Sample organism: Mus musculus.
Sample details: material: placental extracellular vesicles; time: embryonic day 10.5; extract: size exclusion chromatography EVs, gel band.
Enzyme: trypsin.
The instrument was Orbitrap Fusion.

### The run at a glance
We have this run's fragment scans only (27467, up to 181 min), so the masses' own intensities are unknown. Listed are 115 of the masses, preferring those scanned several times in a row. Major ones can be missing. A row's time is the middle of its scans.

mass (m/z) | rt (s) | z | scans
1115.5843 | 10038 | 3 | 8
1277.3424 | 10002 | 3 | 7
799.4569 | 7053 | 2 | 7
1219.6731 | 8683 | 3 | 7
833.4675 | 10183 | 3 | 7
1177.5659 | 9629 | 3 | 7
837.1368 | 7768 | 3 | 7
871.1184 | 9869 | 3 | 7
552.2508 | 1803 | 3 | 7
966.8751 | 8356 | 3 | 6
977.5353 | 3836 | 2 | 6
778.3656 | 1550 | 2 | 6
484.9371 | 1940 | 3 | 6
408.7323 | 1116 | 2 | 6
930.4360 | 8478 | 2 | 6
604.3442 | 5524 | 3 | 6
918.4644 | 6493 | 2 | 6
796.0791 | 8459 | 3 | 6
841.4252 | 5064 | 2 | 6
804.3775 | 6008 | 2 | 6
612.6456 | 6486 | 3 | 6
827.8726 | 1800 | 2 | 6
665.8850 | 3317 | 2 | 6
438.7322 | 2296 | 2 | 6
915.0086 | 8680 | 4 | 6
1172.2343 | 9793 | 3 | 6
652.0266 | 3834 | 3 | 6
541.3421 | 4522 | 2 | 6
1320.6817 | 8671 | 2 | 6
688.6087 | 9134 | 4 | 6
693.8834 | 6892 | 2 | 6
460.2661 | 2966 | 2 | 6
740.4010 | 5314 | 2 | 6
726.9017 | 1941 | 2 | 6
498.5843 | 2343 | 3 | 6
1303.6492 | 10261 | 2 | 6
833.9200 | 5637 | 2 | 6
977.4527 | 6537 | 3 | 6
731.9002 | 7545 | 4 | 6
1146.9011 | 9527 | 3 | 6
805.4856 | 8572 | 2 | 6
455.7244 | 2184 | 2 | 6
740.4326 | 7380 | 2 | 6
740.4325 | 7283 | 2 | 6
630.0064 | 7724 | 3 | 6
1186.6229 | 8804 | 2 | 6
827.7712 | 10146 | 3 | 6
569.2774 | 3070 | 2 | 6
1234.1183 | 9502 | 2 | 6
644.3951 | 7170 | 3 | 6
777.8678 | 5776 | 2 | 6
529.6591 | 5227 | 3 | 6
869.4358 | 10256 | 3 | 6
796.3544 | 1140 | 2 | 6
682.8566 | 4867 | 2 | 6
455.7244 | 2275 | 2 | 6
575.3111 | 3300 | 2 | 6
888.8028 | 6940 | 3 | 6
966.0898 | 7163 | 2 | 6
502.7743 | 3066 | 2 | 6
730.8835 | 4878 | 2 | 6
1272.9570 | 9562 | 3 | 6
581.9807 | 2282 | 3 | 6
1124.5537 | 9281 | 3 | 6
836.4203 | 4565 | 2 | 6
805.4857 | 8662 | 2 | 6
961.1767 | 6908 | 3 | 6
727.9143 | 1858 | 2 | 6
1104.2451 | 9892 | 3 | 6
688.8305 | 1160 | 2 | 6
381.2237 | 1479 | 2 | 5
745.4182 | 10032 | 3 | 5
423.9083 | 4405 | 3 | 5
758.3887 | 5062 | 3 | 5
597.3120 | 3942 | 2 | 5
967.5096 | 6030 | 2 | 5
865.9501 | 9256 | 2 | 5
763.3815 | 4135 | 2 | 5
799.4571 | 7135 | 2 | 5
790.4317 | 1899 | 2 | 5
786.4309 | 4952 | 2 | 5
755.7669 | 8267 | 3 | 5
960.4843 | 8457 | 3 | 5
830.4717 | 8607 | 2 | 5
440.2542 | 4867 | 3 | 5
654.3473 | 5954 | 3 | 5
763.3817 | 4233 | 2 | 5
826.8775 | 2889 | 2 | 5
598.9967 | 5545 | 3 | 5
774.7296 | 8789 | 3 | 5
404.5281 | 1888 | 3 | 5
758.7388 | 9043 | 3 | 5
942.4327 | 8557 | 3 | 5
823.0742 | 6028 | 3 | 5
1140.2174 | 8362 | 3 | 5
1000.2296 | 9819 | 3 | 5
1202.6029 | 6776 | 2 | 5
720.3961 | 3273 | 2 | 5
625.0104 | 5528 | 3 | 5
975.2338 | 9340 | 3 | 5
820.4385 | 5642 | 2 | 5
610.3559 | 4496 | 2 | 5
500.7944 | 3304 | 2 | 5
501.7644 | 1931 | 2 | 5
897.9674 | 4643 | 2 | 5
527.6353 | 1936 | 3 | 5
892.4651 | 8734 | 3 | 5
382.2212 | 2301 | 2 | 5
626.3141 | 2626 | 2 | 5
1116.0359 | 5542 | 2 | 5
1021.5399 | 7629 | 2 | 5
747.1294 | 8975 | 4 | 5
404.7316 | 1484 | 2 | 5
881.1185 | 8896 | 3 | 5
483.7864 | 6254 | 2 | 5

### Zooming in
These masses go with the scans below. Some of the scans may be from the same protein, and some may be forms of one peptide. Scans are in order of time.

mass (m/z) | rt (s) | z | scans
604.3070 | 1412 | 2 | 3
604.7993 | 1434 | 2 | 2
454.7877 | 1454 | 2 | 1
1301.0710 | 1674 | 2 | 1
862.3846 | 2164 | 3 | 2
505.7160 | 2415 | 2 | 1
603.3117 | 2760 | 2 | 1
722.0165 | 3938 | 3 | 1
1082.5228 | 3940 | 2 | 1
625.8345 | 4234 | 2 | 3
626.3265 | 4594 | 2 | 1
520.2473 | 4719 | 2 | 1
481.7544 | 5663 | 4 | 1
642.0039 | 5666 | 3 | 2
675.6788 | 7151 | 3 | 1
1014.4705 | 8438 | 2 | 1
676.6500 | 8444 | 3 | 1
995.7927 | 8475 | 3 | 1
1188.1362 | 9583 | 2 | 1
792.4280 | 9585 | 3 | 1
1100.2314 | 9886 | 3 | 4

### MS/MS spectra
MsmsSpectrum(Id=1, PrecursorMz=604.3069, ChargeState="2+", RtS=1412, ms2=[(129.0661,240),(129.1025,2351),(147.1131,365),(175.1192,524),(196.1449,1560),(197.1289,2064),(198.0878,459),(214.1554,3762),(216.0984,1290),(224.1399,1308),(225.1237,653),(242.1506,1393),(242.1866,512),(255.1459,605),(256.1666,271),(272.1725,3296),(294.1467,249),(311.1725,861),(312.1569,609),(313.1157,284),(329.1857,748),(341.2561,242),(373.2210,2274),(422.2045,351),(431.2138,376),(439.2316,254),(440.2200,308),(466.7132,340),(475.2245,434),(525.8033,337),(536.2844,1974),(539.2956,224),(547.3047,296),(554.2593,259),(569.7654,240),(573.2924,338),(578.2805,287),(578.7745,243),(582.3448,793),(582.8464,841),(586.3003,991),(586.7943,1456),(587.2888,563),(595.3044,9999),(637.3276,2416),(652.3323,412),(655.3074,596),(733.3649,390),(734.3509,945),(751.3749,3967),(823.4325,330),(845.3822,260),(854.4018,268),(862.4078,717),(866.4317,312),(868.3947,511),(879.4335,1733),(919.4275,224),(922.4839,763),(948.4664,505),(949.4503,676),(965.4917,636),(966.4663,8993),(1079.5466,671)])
What each peak is: 175.1192 [y1+] | 272.1725 [y2+] | 373.2210 [y3+] | 536.2844 [y4+] | 637.3276 [y5+] | 751.3749 [y6+] | 879.4335 [y7+] | 440.2200 [y7++] | 966.4663 [y8+] | 1079.5466 [y9+] | 242.1506 [b2+] | 329.1857 [b3+] | 255.1459 [y2-NH3+] | 733.3649 [y6-H2O+] | 734.3509 [y6-NH3+] | 862.4078 [y7-NH3+] | 431.2138 [y7-H2O++] | 475.2245 [y8-NH3++] | 224.1399 [b2-H2O+] | 225.1237 [b2-NH3+] | 311.1725 [b3-H2O+] | 312.1569 [b3-NH3+] | 439.2316 [b4-H2O+] | 554.2593 [b5-NH3+] | 655.3074 [b6-NH3+] | 214.1554 [a2+] | 595.3044 [parent-H2O++] | 198.0878 [int. SQ-H2O] | 216.0984 [int. SQ]
Candidates:
1. QLSQNTYTPR: secure, 99%
Protein: Transferrin receptor protein 1 (Tfrc, Q62351)

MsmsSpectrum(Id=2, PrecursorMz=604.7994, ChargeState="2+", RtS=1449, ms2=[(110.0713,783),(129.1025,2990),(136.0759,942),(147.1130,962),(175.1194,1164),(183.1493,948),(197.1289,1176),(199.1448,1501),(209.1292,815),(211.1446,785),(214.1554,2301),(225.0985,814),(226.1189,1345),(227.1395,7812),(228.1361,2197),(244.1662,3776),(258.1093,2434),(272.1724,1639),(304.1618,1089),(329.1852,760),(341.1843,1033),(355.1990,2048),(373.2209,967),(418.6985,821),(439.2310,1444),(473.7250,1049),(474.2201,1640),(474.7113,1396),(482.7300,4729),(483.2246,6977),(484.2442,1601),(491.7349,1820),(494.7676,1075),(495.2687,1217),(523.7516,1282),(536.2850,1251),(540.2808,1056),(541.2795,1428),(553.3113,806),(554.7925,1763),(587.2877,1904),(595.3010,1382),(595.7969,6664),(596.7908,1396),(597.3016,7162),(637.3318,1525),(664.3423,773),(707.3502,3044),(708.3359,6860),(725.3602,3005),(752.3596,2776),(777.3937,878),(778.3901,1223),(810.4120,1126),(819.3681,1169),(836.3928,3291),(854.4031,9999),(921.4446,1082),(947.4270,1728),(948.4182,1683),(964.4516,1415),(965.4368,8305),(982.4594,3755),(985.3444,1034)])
Relative to scan 1, the neutral mass is about 0.98 Da heavier. Shared peaks include that scan's b3+, y1+, y2+, y3+, y4+ and y5+. Moved by the same mass: that scan's y6+ to 752.3596.
What each peak is: 175.1194 [y1+] | 272.1724 [y2+] | 373.2209 [y3+] | 536.2850 [y4+] | 637.3318 [y5+] | 752.3596 [y6+] | 329.1852 [b3+] | 439.2310 [b4-H2O+] | 214.1554 [a2+] | 595.7969 [parent-H2O++] | 136.0759 [Imm-Y]
Candidates:
1. QLSQN(deam)TYTPR: probable, 95%
Protein: Transferrin receptor protein 1 (Tfrc, Q62351)

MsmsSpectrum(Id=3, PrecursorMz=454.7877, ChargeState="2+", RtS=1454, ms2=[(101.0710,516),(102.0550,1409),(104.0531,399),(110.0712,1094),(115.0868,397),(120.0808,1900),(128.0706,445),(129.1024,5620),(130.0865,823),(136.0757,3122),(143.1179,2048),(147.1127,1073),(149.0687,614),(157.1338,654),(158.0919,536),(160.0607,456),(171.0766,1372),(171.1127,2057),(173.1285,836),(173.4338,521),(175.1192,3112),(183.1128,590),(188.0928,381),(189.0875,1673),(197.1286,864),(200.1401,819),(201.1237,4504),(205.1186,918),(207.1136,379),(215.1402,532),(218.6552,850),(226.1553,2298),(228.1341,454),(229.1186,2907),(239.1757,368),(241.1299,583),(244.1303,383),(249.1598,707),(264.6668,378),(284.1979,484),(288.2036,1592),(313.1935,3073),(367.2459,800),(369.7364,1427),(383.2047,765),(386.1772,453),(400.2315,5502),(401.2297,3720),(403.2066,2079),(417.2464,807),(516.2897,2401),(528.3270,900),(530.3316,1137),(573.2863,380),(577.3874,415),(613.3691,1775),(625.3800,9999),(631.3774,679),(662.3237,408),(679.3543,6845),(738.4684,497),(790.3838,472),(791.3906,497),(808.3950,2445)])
What each peak is: 175.1192 [y1+] | 400.2315 [y4+] | 528.3270 [y5+] | 264.6668 [y5++] | 625.3800 [y6+] | 313.1935 [y6++] | 738.4684 [y7+] | 369.7364 [y7++] | 171.1127 [b2+] | 284.1979 [b3+] | 158.0919 [y1-NH3+] | 383.2047 [y4-NH3+] | 143.1179 [a2+]
Candidates:
1. GLLPKPGAR: secure, 99%
Protein: Solute carrier organic anion transporter family member 2A1 (Slco2a1, Q9EPT5)

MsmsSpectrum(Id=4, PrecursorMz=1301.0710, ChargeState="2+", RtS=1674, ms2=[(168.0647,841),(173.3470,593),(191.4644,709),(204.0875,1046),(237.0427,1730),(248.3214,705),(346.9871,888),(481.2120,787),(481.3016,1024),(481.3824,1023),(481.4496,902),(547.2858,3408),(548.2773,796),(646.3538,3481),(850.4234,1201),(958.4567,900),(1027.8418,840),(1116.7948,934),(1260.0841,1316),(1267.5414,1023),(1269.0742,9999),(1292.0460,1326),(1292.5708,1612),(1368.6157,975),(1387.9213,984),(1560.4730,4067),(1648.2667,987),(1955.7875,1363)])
What each peak is: 547.2858 [y5+] | 646.3538 [y6+] | 1267.5414 [y11+] | 1368.6157 [y12+] | 1955.7875 [b17+] | 1269.0742 [parent-CH4SO++] | 1292.0460 [parent-H2O++] | 1292.5708 [parent-NH3++]
Candidates:
1. LAETEETDKSETM(ox)ETEDVPTSSR: uncertain, 60%
Protein: Transferrin receptor protein 1 (Tfrc, Q62351), if the peptide is right

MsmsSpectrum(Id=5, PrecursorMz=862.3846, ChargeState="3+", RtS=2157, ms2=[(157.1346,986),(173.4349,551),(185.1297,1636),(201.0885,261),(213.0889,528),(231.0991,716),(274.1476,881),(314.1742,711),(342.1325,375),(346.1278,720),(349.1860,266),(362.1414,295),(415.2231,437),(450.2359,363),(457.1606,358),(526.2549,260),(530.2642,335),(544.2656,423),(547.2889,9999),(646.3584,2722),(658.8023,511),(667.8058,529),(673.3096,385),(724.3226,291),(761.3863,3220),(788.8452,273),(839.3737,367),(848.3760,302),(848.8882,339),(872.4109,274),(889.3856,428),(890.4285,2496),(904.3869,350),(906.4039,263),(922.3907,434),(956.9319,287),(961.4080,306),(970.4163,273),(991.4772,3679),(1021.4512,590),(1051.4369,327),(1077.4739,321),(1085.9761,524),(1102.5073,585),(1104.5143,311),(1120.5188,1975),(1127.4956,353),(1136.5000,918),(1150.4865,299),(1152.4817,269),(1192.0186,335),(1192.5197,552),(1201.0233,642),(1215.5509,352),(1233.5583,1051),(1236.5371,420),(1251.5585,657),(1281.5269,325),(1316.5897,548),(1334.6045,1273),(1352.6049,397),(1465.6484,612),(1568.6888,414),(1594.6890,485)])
What each peak is: 349.1860 [y3+] | 450.2359 [y4+] | 547.2889 [y5+] | 274.1476 [y5++] | 646.3584 [y6+] | 761.3863 [y7+] | 890.4285 [y8+] | 991.4772 [y9+] | 1120.5188 [y10+] | 1251.5585 [y11+] | 1352.6049 [y12+] | 1568.6888 [y14+] | 848.8882 [y15++] | 906.4039 [y16++] | 956.9319 [y17++] | 1021.4512 [y18++] | 1085.9761 [y19++] | 1136.5000 [y20++] | 1201.0233 [y21++] | 1236.5371 [y22++] | 185.1297 [b2+] | 314.1742 [b3+] | 415.2231 [b4+] | 544.2656 [b5+] | 673.3096 [b6+] | 889.3856 [b8+] | 1104.5143 [b10+] | 1233.5583 [b11+] | 1334.6045 [b12+] | 667.8058 [b12++] | 1465.6484 [b13+] | 1594.6890 [b14+] | 848.3760 [b15++] | 970.4163 [b17++] | 530.2642 [y5-NH3+] | 872.4109 [y8-H2O+] | 1102.5073 [y10-H2O+] | 1077.4739 [y19-NH3++] | 1127.4956 [y20-H2O++] | 1192.0186 [y21-H2O++] | 1192.5197 [y21-NH3++] | 526.2549 [b5-H2O+] | 1215.5509 [b11-H2O+] | 1316.5897 [b12-H2O+] | 658.8023 [b12-H2O++] | 724.3226 [b13-H2O++] | 788.8452 [b14-H2O++] | 839.3737 [b15-H2O++] | 904.3869 [b16-NH3++] | 961.4080 [b17-H2O++] | 157.1346 [a2+] | 201.0885 [int. AE] | 213.0889 [int. ET-H2O] | 231.0991 [int. ET] | 346.1278 [int. ETD] | 362.1414 [int. ETM]
Candidates:
1. LAETEETDKSETMETEDVPTSSR: secure, 99%
Protein: Transferrin receptor protein 1 (Tfrc, Q62351)

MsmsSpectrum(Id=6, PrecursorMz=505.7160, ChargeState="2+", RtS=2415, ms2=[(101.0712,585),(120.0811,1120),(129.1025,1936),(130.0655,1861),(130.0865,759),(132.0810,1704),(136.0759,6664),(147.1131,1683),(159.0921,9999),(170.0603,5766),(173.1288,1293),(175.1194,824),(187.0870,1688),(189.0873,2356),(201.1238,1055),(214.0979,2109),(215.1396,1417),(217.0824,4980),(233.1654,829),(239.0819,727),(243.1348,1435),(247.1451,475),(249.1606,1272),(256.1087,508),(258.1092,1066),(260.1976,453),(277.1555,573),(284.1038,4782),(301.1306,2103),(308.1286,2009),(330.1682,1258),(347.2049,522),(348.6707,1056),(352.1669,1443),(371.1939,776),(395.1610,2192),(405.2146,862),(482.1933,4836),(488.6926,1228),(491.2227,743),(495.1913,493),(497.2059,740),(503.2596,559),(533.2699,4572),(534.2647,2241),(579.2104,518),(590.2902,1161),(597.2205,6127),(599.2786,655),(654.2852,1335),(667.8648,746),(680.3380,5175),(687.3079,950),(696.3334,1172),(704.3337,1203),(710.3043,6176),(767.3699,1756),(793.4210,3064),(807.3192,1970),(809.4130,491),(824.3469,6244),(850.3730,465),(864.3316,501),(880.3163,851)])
What each peak is: 147.1131 [y1+] | 308.1286 [y2+] | 395.1610 [y3+] | 482.1933 [y4+] | 597.2205 [y5+] | 710.3043 [y6+] | 824.3469 [y7+] | 301.1306 [b2+] | 129.1025 [y1-H2O+] | 130.0865 [y1-NH3+] | 579.2104 [y5-H2O+] | 807.3192 [y7-NH3+] | 284.1038 [b2-NH3+] | 497.2059 [parent-NH3++] | 159.0921 [Imm-W]
Candidates:
1. WNIDSSC[+58.0055]K: probable, 90%
Protein: Transferrin receptor protein 1 (Tfrc, Q62351)

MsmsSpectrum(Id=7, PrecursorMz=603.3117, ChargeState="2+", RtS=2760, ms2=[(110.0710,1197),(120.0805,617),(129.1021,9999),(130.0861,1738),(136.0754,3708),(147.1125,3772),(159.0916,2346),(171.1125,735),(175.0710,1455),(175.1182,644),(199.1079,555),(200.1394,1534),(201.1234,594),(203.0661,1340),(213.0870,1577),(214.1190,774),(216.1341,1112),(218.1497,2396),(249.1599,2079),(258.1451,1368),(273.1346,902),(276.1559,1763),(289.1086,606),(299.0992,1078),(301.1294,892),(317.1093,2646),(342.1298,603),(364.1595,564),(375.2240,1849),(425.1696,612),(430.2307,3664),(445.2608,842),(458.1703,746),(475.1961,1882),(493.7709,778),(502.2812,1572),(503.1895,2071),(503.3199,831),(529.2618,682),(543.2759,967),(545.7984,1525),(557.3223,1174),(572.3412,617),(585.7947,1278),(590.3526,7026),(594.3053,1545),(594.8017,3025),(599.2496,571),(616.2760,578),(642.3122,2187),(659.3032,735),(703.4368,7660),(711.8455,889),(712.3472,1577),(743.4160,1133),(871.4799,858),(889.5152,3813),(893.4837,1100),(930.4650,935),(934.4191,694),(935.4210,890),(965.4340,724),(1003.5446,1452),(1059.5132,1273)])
What each peak is: 147.1125 [y1+] | 276.1559 [y2+] | 375.2240 [y3+] | 503.3199 [y4+] | 590.3526 [y5+] | 703.4368 [y6+] | 889.5152 [y7+] | 445.2608 [y7++] | 502.2812 [y8++] | 545.7984 [y9++] | 203.0661 [b2+] | 317.1093 [b3+] | 503.1895 [b4+] | 616.2760 [b5+] | 930.4650 [b8+] | 1059.5132 [b9+] | 129.1021 [y1-H2O+] | 130.0861 [y1-NH3+] | 258.1451 [y2-H2O+] | 572.3412 [y5-H2O+] | 493.7709 [y8-NH3++] | 299.0992 [b3-H2O+] | 599.2496 [b5-NH3+] | 175.0710 [a2+] | 475.1961 [a4+] | 594.3053 [parent-H2O++] | 594.8017 [parent-NH3++] | 201.1234 [int. IS] | 216.1341 [int. SK] | 273.1346 [int. NW-CO] | 301.1294 [int. NW] | 159.0916 [Imm-W]
Candidates:
1. DSNWISKVEK: secure, 99%
Protein: Transferrin receptor protein 1 (Tfrc, Q62351)

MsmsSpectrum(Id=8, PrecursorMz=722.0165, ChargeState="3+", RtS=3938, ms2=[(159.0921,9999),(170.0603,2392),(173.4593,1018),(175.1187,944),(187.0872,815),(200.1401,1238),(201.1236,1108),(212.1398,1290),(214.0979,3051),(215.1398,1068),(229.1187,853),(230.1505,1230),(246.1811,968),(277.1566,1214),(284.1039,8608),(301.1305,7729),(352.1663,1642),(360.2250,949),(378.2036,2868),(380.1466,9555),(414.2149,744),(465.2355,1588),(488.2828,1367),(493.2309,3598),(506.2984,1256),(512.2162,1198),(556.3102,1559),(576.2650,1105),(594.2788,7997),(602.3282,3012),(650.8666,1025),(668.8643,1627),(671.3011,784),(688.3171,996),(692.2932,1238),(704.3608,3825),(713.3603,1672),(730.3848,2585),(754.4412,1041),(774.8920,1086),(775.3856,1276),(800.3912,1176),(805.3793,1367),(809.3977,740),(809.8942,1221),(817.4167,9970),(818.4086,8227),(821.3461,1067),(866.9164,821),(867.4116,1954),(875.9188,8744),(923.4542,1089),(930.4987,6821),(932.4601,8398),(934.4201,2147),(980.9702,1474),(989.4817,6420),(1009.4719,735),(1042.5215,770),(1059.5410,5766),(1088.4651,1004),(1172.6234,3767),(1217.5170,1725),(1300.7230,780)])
What each peak is: 246.1811 [y2+] | 360.2250 [y3+] | 488.2828 [y4+] | 602.3282 [y5+] | 730.3848 [y6+] | 817.4167 [y7+] | 930.4987 [y8+] | 1059.5410 [y9+] | 1172.6234 [y10+] | 1300.7230 [y11+] | 650.8666 [y11++] | 774.8920 [y13++] | 818.4086 [y14++] | 875.9188 [y15++] | 932.4601 [y16++] | 989.4817 [y17++] | 301.1305 [b2+] | 414.2149 [b3+] | 1009.4719 [b17++] | 713.3603 [y6-NH3+] | 800.3912 [y7-NH3+] | 1042.5215 [y9-NH3+] | 809.3977 [y14-H2O++] | 809.8942 [y14-NH3++] | 866.9164 [y15-H2O++] | 867.4116 [y15-NH3++] | 923.4542 [y16-H2O++] | 980.9702 [y17-NH3++] | 284.1039 [b2-NH3+] | 512.2162 [b4-NH3+] | 1088.4651 [b9-NH3+] | 1217.5170 [b10-NH3+] | 201.1236 [int. LS] | 229.1187 [int. ID] | 159.0921 [Imm-W] | 775.3856 [y13++ M+1]
Candidates:
1. WNIDSSC[+58.0055]KLELSQNQNVK: probable, 90%
Protein: Transferrin receptor protein 1 (Tfrc, Q62351)

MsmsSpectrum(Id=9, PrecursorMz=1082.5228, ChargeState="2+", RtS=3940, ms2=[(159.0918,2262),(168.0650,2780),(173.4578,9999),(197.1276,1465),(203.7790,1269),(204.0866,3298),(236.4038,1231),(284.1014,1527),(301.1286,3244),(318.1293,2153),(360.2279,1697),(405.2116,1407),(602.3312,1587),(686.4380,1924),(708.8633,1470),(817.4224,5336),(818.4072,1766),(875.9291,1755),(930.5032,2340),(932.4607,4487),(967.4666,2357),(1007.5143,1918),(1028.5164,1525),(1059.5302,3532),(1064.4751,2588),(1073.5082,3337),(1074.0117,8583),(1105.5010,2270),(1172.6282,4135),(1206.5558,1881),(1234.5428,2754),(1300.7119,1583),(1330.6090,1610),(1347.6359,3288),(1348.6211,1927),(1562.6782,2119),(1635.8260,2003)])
Same neutral mass as scan 8, at another charge and at about the same time. Shared peaks include scan 8's y7+, y8+, y9+, y10+, y11+, y14++, y15++ and y16++.
What each peak is: 360.2279 [y3+] | 602.3312 [y5+] | 817.4224 [y7+] | 930.5032 [y8+] | 1059.5302 [y9+] | 1172.6282 [y10+] | 1300.7119 [y11+] | 1635.8260 [y14+] | 818.4072 [y14++] | 875.9291 [y15++] | 932.4607 [y16++] | 301.1286 [b2+] | 1105.5010 [b9+] | 1234.5428 [b10+] | 1347.6359 [b11+] | 1562.6782 [b13+] | 284.1014 [b2-NH3+] | 1330.6090 [b11-NH3+] | 1206.5558 [a10+] | 1073.5082 [parent-H2O++] | 1074.0117 [parent-NH3++] | 159.0918 [Imm-W] | 1348.6211 [b11+ M+1]
Candidates:
1. WNIDSSC[+58.0055]KLELSQNQNVK: probable, 90%
Protein: Transferrin receptor protein 1 (Tfrc, Q62351)

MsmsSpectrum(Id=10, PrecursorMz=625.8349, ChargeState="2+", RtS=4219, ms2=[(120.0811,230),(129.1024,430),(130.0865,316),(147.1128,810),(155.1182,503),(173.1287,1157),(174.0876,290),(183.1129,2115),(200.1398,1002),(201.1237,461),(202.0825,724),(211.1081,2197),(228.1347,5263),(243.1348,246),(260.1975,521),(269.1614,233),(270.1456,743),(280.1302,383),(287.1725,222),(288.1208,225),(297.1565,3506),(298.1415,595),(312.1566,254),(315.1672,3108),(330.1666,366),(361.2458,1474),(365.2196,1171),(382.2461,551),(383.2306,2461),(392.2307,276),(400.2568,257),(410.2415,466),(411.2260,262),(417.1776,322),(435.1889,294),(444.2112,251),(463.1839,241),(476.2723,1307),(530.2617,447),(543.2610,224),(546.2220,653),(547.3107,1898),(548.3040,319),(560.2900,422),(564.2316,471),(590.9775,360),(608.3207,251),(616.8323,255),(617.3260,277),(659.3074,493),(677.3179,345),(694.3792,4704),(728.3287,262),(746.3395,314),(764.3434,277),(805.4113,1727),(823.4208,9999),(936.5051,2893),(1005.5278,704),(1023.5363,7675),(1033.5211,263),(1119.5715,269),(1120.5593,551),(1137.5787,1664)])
What each peak is: 147.1128 [y1+] | 260.1975 [y2+] | 361.2458 [y3+] | 476.2723 [y4+] | 547.3107 [y5+] | 694.3792 [y6+] | 823.4208 [y7+] | 936.5051 [y8+] | 1023.5363 [y9+] | 1137.5787 [y10+] | 228.1347 [b2+] | 315.1672 [b3+] | 129.1024 [y1-H2O+] | 130.0865 [y1-NH3+] | 805.4113 [y7-H2O+] | 1005.5278 [y9-H2O+] | 1119.5715 [y10-H2O+] | 1120.5593 [y10-NH3+] | 560.2900 [y10-H2O++] | 211.1081 [b2-NH3+] | 297.1565 [b3-H2O+] | 298.1415 [b3-NH3+] | 410.2415 [b4-H2O+] | 411.2260 [b4-NH3+] | 200.1398 [a2+] | 287.1725 [a3+] | 616.8323 [parent-H2O++] | 617.3260 [parent-NH3++] | 173.1287 [int. SI-CO] | 174.0876 [int. NS-CO] | 183.1129 [int. SI-H2O] | 201.1237 [int. SI] | 202.0825 [int. NS] | 243.1348 [int. IE] | 288.1208 [int. ADT] | 312.1566 [int. SIE-H2O] | 330.1666 [int. SIE] | 435.1889 [int. FADT] | 444.2112 [int. NSIE] | 463.1839 [int. EFAD] | 120.0811 [Imm-F]
Candidates:
1. LNSIEFADTIK: secure, 99%
Protein: Transferrin receptor protein 1 (Tfrc, Q62351)

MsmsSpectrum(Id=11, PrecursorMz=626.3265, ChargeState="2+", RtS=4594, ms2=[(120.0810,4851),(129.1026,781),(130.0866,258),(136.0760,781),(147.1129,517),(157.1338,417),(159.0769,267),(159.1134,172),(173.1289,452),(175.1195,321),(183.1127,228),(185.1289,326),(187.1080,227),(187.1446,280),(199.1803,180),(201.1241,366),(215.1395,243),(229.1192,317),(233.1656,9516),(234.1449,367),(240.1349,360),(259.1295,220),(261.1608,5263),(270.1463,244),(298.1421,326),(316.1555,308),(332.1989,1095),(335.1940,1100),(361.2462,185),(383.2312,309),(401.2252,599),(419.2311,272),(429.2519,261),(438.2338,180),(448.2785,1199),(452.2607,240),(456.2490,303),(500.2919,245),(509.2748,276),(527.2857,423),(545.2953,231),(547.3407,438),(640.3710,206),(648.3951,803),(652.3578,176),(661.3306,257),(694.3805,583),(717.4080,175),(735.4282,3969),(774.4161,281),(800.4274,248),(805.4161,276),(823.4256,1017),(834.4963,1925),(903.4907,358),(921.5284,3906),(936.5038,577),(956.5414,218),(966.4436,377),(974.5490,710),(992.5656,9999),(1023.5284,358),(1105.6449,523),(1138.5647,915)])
Relative to scan 10, the neutral mass is about 0.98 Da heavier. Shared peaks include that scan's y1+, y3+, y6+, y7+, y8+ and y9+. Shifted by that mass: that scan's b2+ to 229.1192, b3+ to 316.1555, y10+ to 1138.5647.
What each peak is: 147.1129 [y1+] | 361.2462 [y3+] | 694.3805 [y6+] | 823.4256 [y7+] | 936.5038 [y8+] | 1023.5284 [y9+] | 1138.5647 [y10+] | 229.1192 [b2+] | 316.1555 [b3+] | 129.1026 [y1-H2O+] | 130.0866 [y1-NH3+] | 805.4161 [y7-H2O+] | 298.1421 [b3-H2O+] | 201.1241 [a2+] | 120.0810 [Imm-F]
Candidates:
1. LN(deam)SIEFADTIK: probable, 95%
Protein: Transferrin receptor protein 1 (Tfrc, Q62351)

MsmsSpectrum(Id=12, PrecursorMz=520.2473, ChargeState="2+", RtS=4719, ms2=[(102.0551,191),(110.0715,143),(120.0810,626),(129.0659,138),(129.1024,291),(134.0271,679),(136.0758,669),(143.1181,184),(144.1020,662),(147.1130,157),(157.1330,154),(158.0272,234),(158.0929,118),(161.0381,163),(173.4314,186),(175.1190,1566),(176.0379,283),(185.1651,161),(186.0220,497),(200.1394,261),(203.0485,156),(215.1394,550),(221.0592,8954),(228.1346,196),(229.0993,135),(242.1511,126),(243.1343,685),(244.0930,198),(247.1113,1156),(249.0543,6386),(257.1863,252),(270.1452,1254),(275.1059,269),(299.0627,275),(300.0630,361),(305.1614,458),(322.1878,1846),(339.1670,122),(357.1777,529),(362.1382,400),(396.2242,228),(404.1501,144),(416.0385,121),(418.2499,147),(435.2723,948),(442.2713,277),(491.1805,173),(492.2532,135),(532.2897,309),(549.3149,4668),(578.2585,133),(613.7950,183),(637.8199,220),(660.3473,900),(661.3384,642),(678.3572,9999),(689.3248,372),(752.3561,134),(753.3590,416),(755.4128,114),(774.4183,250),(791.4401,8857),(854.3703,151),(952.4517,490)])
What each peak is: 175.1190 [y1+] | 322.1878 [y2+] | 435.2723 [y3+] | 549.3149 [y4+] | 678.3572 [y5+] | 791.4401 [y6+] | 396.2242 [y6++] | 952.4517 [y7+] | 249.0543 [b2+] | 362.1382 [b3+] | 491.1805 [b4+] | 158.0929 [y1-NH3+] | 305.1614 [y2-NH3+] | 418.2499 [y3-NH3+] | 532.2897 [y4-NH3+] | 660.3473 [y5-H2O+] | 774.4183 [y6-NH3+] | 221.0592 [a2+] | 200.1394 [int. NI-CO] | 215.1394 [int. IE-CO] | 228.1346 [int. NI] | 243.1343 [int. IE] | 244.0930 [int. EN] | 247.1113 [int. C[+58.0055]I-CO] | 275.1059 [int. C[+58.0055]I] | 339.1670 [int. IEN-H2O] | 357.1777 [int. IEN] | 404.1501 [int. C[+58.0055]IE] | 102.0551 [Imm-E] | 120.0810 [Imm-F]
Candidates:
1. SC[+58.0055]IENIFR: probable, 90%
Protein: Inositol-3-phosphate synthase 1 (Isyna1, Q9JHU9)

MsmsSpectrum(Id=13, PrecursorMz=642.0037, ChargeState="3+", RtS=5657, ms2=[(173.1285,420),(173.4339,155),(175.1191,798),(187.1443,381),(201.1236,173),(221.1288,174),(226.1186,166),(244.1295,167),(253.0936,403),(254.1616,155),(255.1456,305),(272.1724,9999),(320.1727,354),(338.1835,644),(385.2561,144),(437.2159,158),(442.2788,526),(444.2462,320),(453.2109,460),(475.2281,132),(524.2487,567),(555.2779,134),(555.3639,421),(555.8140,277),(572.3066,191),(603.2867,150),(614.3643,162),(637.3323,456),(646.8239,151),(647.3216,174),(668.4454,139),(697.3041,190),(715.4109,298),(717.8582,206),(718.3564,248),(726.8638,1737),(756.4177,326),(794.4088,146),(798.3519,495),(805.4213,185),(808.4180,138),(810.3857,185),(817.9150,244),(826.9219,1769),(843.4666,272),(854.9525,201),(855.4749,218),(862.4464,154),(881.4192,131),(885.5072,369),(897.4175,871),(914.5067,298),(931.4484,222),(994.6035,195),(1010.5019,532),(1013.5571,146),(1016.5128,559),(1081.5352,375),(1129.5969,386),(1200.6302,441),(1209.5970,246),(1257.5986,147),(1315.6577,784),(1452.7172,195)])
What each peak is: 175.1191 [y1+] | 272.1724 [y2+] | 614.3643 [y5+] | 715.4109 [y6+] | 843.4666 [y7+] | 914.5067 [y8+] | 862.4464 [y15++] | 201.1236 [b2+] | 338.1835 [b3+] | 453.2109 [b4+] | 524.2487 [b5+] | 637.3323 [b6+] | 798.3519 [b7+] | 897.4175 [b8+] | 1010.5019 [b9+] | 1081.5352 [b10+] | 1209.5970 [b11+] | 826.9219 [b15++] | 254.1616 [y2-H2O+] | 255.1456 [y2-NH3+] | 320.1727 [b3-H2O+] | 646.8239 [b12-H2O++] | 817.9150 [b15-H2O++] | 173.1285 [a2+] | 244.1295 [int. KD] | 253.0936 [int. HD] | 437.2159 [int. LHDA] | 444.2462 [int. TVKD] | 647.3216 [b12-H2O++ M+1]
Candidates:
1. SLHDALC[+58.0055]VLAQTVKDPR: probable, 90%
Protein: T-complex protein 1 subunit beta (Cct2, P80314)

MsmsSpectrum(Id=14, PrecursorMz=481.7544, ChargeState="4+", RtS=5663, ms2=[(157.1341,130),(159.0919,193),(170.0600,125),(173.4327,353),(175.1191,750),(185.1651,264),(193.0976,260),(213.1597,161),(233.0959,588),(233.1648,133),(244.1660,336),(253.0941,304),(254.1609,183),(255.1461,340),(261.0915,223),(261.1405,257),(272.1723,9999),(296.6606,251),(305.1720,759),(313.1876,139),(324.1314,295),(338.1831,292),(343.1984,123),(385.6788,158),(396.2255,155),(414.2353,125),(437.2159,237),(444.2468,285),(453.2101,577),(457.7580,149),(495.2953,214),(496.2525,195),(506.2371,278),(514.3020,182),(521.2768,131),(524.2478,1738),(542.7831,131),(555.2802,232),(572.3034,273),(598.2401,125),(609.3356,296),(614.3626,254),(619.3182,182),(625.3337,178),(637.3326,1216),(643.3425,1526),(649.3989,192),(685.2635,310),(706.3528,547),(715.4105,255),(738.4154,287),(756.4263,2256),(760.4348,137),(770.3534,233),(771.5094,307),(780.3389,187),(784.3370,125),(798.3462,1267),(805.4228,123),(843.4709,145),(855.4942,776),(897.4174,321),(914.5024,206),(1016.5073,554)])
The same neutral mass as scan 13, at another charge and at about the same time. The peaks in common include that scan's b7+, b8+, y1+, y2+, y5+, y6+, y7+ and y8+.
What each peak is: 175.1191 [y1+] | 272.1723 [y2+] | 614.3626 [y5+] | 715.4105 [y6+] | 843.4709 [y7+] | 914.5024 [y8+] | 457.7580 [y8++] | 514.3020 [y9++] | 343.1984 [y9+++] | 338.1831 [b3+] | 453.2101 [b4+] | 524.2478 [b5+] | 637.3326 [b6+] | 798.3462 [b7+] | 897.4174 [b8+] | 254.1609 [y2-H2O+] | 255.1461 [y2-NH3+] | 506.2371 [b5-H2O+] | 619.3182 [b6-H2O+] | 780.3389 [b7-H2O+] | 496.2525 [a5+] | 609.3356 [a6+] | 770.3534 [a7+] | 185.1651 [int. VL-CO] | 213.1597 [int. VL] | 233.0959 [int. C[+58.0055]V-CO] | 253.0941 [int. HD] | 261.0915 [int. C[+58.0055]V] | 313.1876 [int. LAQ] | 324.1314 [int. HDA] | 414.2353 [int. LAQT] | 437.2159 [int. LHDA] | 444.2468 [int. TVKD]
Candidates:
1. SLHDALC[+58.0055]VLAQTVKDPR: probable, 90%
Protein: T-complex protein 1 subunit beta (Cct2, P80314)

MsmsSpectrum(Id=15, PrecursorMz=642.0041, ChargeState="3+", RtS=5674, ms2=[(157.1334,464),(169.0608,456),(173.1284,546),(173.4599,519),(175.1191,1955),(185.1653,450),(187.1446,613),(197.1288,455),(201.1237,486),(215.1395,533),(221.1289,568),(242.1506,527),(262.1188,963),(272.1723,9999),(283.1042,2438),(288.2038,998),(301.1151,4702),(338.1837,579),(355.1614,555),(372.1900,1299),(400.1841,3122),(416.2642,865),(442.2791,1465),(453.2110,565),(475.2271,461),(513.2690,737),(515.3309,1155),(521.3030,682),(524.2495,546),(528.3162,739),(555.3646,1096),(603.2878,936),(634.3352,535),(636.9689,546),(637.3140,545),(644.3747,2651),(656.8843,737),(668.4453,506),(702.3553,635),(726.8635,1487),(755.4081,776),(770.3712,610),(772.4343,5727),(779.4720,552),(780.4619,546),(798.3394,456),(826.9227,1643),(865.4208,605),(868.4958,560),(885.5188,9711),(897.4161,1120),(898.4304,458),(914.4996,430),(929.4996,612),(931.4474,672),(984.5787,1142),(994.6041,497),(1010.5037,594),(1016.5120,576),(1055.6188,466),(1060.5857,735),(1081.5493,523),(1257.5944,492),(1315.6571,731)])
Same precursor as scan 13 and at about the same time. Shared peaks include that scan's b7+, b8+, b9+, b10+, b15++, y1+, y2+ and y8+.
What each peak is: 175.1191 [y1+] | 272.1723 [y2+] | 914.4996 [y8+] | 201.1237 [b2+] | 338.1837 [b3+] | 453.2110 [b4+] | 524.2495 [b5+] | 798.3394 [b7+] | 897.4161 [b8+] | 1010.5037 [b9+] | 1081.5493 [b10+] | 826.9227 [b15++] | 173.1284 [a2+] | 898.4304 [b8+ M+1]
Candidates:
1. SLHDALC[+58.0055]VLAQTVKDPR: probable, 90%
Protein: T-complex protein 1 subunit beta (Cct2, P80314)

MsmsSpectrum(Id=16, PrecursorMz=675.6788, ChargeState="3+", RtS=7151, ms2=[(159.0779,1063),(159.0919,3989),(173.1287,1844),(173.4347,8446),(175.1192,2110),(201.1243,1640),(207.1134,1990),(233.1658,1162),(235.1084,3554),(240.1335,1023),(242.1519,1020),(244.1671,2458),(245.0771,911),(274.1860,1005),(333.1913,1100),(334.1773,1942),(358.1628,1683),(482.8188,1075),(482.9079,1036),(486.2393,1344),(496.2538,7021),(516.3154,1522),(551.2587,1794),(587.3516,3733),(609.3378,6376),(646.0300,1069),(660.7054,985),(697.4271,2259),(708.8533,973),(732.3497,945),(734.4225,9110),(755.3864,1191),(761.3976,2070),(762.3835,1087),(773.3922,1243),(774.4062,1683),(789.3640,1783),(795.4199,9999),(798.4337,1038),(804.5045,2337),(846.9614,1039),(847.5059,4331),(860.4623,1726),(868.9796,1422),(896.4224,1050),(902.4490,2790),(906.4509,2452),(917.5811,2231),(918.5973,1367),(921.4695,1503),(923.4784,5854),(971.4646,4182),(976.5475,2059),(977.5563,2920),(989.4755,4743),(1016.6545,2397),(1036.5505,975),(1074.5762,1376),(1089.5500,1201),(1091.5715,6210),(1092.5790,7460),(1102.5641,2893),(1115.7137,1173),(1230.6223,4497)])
What each peak is: 175.1192 [y1+] | 333.1913 [y3+] | 496.2538 [y4+] | 609.3378 [y5+] | 795.4199 [y6+] | 923.4784 [y7+] | 1036.5505 [y8+] | 732.3497 [b6+] | 789.3640 [b7+] | 902.4490 [b8+] | 989.4755 [b9+] | 1102.5641 [b10+] | 1230.6223 [b11+] | 708.8533 [b12++] | 906.4509 [y7-NH3+] | 358.1628 [b6-NH3++] | 971.4646 [b9-H2O+] | 486.2393 [b9-H2O++] | 1074.5762 [a10+] | 173.1287 [int. LS-CO] | 201.1243 [int. LS] | 242.1519 [int. LQ] | 159.0919 [Imm-W]
Candidates:
1. TDIRDMGLSLQWLYSAR: secure, 99%
Protein: Transferrin receptor protein 1 (Tfrc, Q62351)
Further peaks fit a co-eluting peptide: ASVDELFAEIVR, charge 2, m/z 674.86; its peaks: 159.0779 [b2+] | 274.1860 [y2+] | 516.3154 [y4+] | 587.3516 [y5+] | 734.4225 [y6+] | 847.5059 [y7+] | 976.5475 [y8+] | 1091.5715 [y9+]

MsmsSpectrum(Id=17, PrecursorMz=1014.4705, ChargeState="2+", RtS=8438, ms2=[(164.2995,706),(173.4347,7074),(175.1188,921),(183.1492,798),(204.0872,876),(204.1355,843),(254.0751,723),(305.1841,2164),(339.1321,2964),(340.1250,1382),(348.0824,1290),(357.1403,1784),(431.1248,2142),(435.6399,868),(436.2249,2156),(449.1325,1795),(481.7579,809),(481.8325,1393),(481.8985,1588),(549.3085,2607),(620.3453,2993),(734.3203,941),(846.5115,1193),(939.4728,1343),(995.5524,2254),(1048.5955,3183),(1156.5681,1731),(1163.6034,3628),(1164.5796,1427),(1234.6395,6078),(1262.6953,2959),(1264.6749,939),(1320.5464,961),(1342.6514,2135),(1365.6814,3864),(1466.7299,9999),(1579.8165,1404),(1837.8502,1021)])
What each peak is: 204.1355 [y2+] | 305.1841 [y3+] | 436.2249 [y4+] | 549.3085 [y5+] | 620.3453 [y6+] | 846.5115 [y8+] | 1163.6034 [y11+] | 1234.6395 [y12+] | 1365.6814 [y13+] | 1466.7299 [y14+] | 1579.8165 [y15+] | 449.1325 [b4+] | 431.1248 [b4-H2O+]
Candidates:
1. ADC[+58.0055]TITMADSDLLALMTGK: probable, 90%
Protein: Sterol carrier protein 2 (Scp2, P32020)

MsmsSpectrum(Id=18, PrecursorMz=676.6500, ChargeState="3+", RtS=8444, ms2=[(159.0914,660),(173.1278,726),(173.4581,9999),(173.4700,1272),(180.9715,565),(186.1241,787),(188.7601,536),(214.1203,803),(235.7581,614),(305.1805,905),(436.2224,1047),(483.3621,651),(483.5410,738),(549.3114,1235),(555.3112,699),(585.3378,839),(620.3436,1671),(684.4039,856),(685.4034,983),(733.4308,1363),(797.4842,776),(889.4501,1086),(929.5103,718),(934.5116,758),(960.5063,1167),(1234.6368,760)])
Same neutral mass as scan 17, at another charge and at about the same time. Recurring here: that scan's y3+, y4+, y5+, y6+ and y12+.
What each peak is: 305.1805 [y3+] | 436.2224 [y4+] | 549.3114 [y5+] | 620.3436 [y6+] | 733.4308 [y7+] | 1234.6368 [y12+] | 186.1241 [y2-H2O+]
Candidates:
1. ADC[+58.0055]TITMADSDLLALMTGK: probable, 90%
Protein: Sterol carrier protein 2 (Scp2, P32020)

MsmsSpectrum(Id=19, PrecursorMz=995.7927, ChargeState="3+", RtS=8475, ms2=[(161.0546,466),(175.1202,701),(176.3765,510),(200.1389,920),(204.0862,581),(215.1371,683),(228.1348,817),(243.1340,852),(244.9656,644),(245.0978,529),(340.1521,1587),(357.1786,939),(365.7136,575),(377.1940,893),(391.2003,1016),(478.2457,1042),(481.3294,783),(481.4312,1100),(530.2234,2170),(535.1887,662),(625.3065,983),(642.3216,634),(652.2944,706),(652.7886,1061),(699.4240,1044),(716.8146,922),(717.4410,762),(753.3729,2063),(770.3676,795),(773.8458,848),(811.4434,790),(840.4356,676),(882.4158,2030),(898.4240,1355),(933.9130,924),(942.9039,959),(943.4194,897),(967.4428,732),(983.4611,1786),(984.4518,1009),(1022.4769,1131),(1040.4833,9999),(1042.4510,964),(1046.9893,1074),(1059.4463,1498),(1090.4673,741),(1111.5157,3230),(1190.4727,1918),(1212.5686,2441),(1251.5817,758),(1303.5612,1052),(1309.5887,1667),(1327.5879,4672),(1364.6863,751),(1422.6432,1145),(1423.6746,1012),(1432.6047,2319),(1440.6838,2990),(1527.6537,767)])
What each peak is: 175.1202 [y1+] | 377.1940 [y3+] | 478.2457 [y4+] | 625.3065 [y5+] | 753.3729 [y6+] | 882.4158 [y7+] | 983.4611 [y8+] | 1040.4833 [y9+] | 1111.5157 [y10+] | 1212.5686 [y11+] | 1327.5879 [y12+] | 1440.6838 [y13+] | 228.1348 [b2+] | 357.1786 [b3+] | 642.3216 [b6+] | 770.3676 [b7+] | 898.4240 [b8+] | 1059.4463 [b9+] | 1190.4727 [b10+] | 1303.5612 [b11+] | 1432.6047 [b12+] | 1022.4769 [y9-H2O+] | 1309.5887 [y12-H2O+] | 1422.6432 [y13-H2O+] | 1423.6746 [y13-NH3+] | 340.1521 [b3-NH3+] | 1527.6537 [b13-H2O+] | 200.1389 [a2+] | 215.1371 [int. LE-CO] | 243.1340 [int. LE] | 535.1887 [int. C[+58.0055]MLE] | 984.4518 [y8+ M+1]
Candidates:
1. QVEVDAQQC[+58.0055]MLEILDTAGTEQFTAMR: probable, 90%
Protein: Ras-related protein Rap-1b (Rap1b, Q99JI6)

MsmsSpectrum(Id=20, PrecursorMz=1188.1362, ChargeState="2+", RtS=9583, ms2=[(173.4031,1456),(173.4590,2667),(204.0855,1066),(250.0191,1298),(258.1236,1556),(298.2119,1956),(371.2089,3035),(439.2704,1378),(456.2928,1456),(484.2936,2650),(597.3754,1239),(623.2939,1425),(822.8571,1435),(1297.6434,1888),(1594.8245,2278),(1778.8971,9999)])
What each peak is: 1297.6434 [y11+] | 1594.8245 [y14+] | 1778.8971 [y16+] | 298.2119 [b3+] | 484.2936 [b4+] | 597.3754 [b5+] | 456.2928 [a4+] | 258.1236 [int. AW] | 371.2089 [int. LAW]
Candidates:
1. LLAWLPSPSLYGLLIDSSC[+58.0055]IR: probable, 90%
Protein: Solute carrier organic anion transporter family member 2A1 (Slco2a1, Q9EPT5)

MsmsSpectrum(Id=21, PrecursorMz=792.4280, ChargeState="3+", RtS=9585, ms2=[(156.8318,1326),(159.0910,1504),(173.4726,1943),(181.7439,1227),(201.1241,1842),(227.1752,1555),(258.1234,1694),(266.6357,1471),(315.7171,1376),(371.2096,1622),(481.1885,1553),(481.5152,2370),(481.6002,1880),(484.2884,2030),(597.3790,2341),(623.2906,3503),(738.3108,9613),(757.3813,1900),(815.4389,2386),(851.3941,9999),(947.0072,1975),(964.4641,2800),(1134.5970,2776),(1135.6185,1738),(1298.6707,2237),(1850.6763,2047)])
What each peak is: 623.2906 [y5+] | 738.3108 [y6+] | 851.3941 [y7+] | 964.4641 [y8+] | 1134.5970 [y10+] | 227.1752 [b2+] | 484.2884 [b4+] | 597.3790 [b5+] | 1298.6707 [b12+] | 201.1241 [int. SL] | 258.1234 [int. AW] | 371.2096 [int. LAW] | 159.0910 [Imm-W] | 1135.6185 [y10+ M+1]
Candidates:
1. LLAWLPSPSLYGLLIDSSC[+58.0055]IR: probable, 90%
Protein: Solute carrier organic anion transporter family member 2A1 (Slco2a1, Q9EPT5)

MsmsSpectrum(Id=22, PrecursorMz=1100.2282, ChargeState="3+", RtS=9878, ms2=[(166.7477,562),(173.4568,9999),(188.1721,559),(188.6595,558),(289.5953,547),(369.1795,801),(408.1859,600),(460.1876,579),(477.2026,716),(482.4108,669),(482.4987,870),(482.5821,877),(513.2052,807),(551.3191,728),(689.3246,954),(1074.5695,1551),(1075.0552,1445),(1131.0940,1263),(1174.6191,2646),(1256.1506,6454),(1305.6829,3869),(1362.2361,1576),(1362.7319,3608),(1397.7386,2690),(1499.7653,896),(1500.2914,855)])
What each peak is: 1074.5695 [y18++] | 1131.0940 [y19++] | 1174.6191 [y20++] | 1256.1506 [y21++] | 1305.6829 [y22++] | 1362.2361 [y23++] | 1397.7386 [y24++] | 1499.7653 [y26++] | 689.3246 [b7+] | 1075.0552 [y18++ M+1] | 1362.7319 [y23++ M+1] | 1500.2914 [y26++ M+1]
Candidates:
1. N(deam)GQGFALVYSITAQSTFNDLQDLREQILR: uncertain, 40%
Protein: Ras-related protein Rap-1b (Rap1b, Q99JI6) (or a close relative), if the peptide is right

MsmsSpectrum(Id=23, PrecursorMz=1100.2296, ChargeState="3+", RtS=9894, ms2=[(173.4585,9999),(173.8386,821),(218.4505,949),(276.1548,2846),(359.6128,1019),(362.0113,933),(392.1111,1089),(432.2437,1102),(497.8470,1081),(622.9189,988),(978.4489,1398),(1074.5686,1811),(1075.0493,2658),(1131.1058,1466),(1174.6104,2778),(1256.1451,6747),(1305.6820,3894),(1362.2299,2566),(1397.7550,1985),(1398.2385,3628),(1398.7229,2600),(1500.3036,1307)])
What each peak is: 1074.5686 [y18++] | 1131.1058 [y19++] | 1174.6104 [y20++] | 1256.1451 [y21++] | 1305.6820 [y22++] | 1362.2299 [y23++] | 1397.7550 [y24++] | 1398.2385 [y24++ M+1] | 1398.7229 [y24++ M+2]
Candidates:
1. N(deam)GQGFALVYSITAQSTFNDLQDLREQILR: probable, 85%
Protein: Ras-related protein Rap-1b (Rap1b, Q99JI6) (or a close relative)

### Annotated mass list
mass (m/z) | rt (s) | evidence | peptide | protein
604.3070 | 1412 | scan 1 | QLSQNTYTPR | Tfrc
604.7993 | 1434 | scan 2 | QLSQN(deam)TYTPR | Tfrc
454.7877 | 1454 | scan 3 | GLLPKPGAR | Slco2a1
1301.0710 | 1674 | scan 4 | LAETEETDKSETM(ox)ETEDVPTSSR (uncertain) | Tfrc, if the peptide is right
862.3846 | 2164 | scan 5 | LAETEETDKSETMETEDVPTSSR | Tfrc
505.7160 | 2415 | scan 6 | WNIDSSC[+58.0055]K | Tfrc
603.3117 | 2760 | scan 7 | DSNWISKVEK | Tfrc
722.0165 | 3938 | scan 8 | WNIDSSC[+58.0055]KLELSQNQNVK | Tfrc
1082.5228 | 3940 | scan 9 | WNIDSSC[+58.0055]KLELSQNQNVK | Tfrc
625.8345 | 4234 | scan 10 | LNSIEFADTIK | Tfrc
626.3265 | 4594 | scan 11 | LN(deam)SIEFADTIK | Tfrc
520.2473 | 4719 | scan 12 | SC[+58.0055]IENIFR | Isyna1
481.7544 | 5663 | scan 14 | SLHDALC[+58.0055]VLAQTVKDPR | Cct2
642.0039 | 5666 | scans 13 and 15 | SLHDALC[+58.0055]VLAQTVKDPR | Cct2
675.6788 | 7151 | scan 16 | TDIRDMGLSLQWLYSAR | Tfrc
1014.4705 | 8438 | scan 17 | ADC[+58.0055]TITMADSDLLALMTGK | Scp2
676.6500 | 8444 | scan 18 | ADC[+58.0055]TITMADSDLLALMTGK | Scp2
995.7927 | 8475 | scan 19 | QVEVDAQQC[+58.0055]MLEILDTAGTEQFTAMR | Rap1b
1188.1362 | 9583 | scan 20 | LLAWLPSPSLYGLLIDSSC[+58.0055]IR | Slco2a1
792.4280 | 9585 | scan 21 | LLAWLPSPSLYGLLIDSSC[+58.0055]IR | Slco2a1
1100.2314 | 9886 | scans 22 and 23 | N(deam)GQGFALVYSITAQSTFNDLQDLREQILR | Rap1b (or a close relative)

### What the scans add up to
- Scans 1, 2, 5, 6, 7, 8, 9, 10, 11 and 16: 7 peptides of Transferrin receptor protein 1 (Tfrc, Q62351). These scans cover residues 101-123, 137-157, 359-376, 528-537 and 633-649 of its 763 residues. Scan 4 may belong here too.
- Scans 3, 20 and 21: 2 peptides of Solute carrier organic anion transporter family member 2A1 (Slco2a1, Q9EPT5). These scans cover residues 2-10 and 561-581 of its 643 residues.
- Scans 19 and 23: 2 peptides of Ras-related protein Rap-1b (Rap1b, Q99JI6). These scans cover residues 43-68 and 74-102 of its 184 residues. 1 of the peptides could also come from a close relative. Scan 22 may belong here too.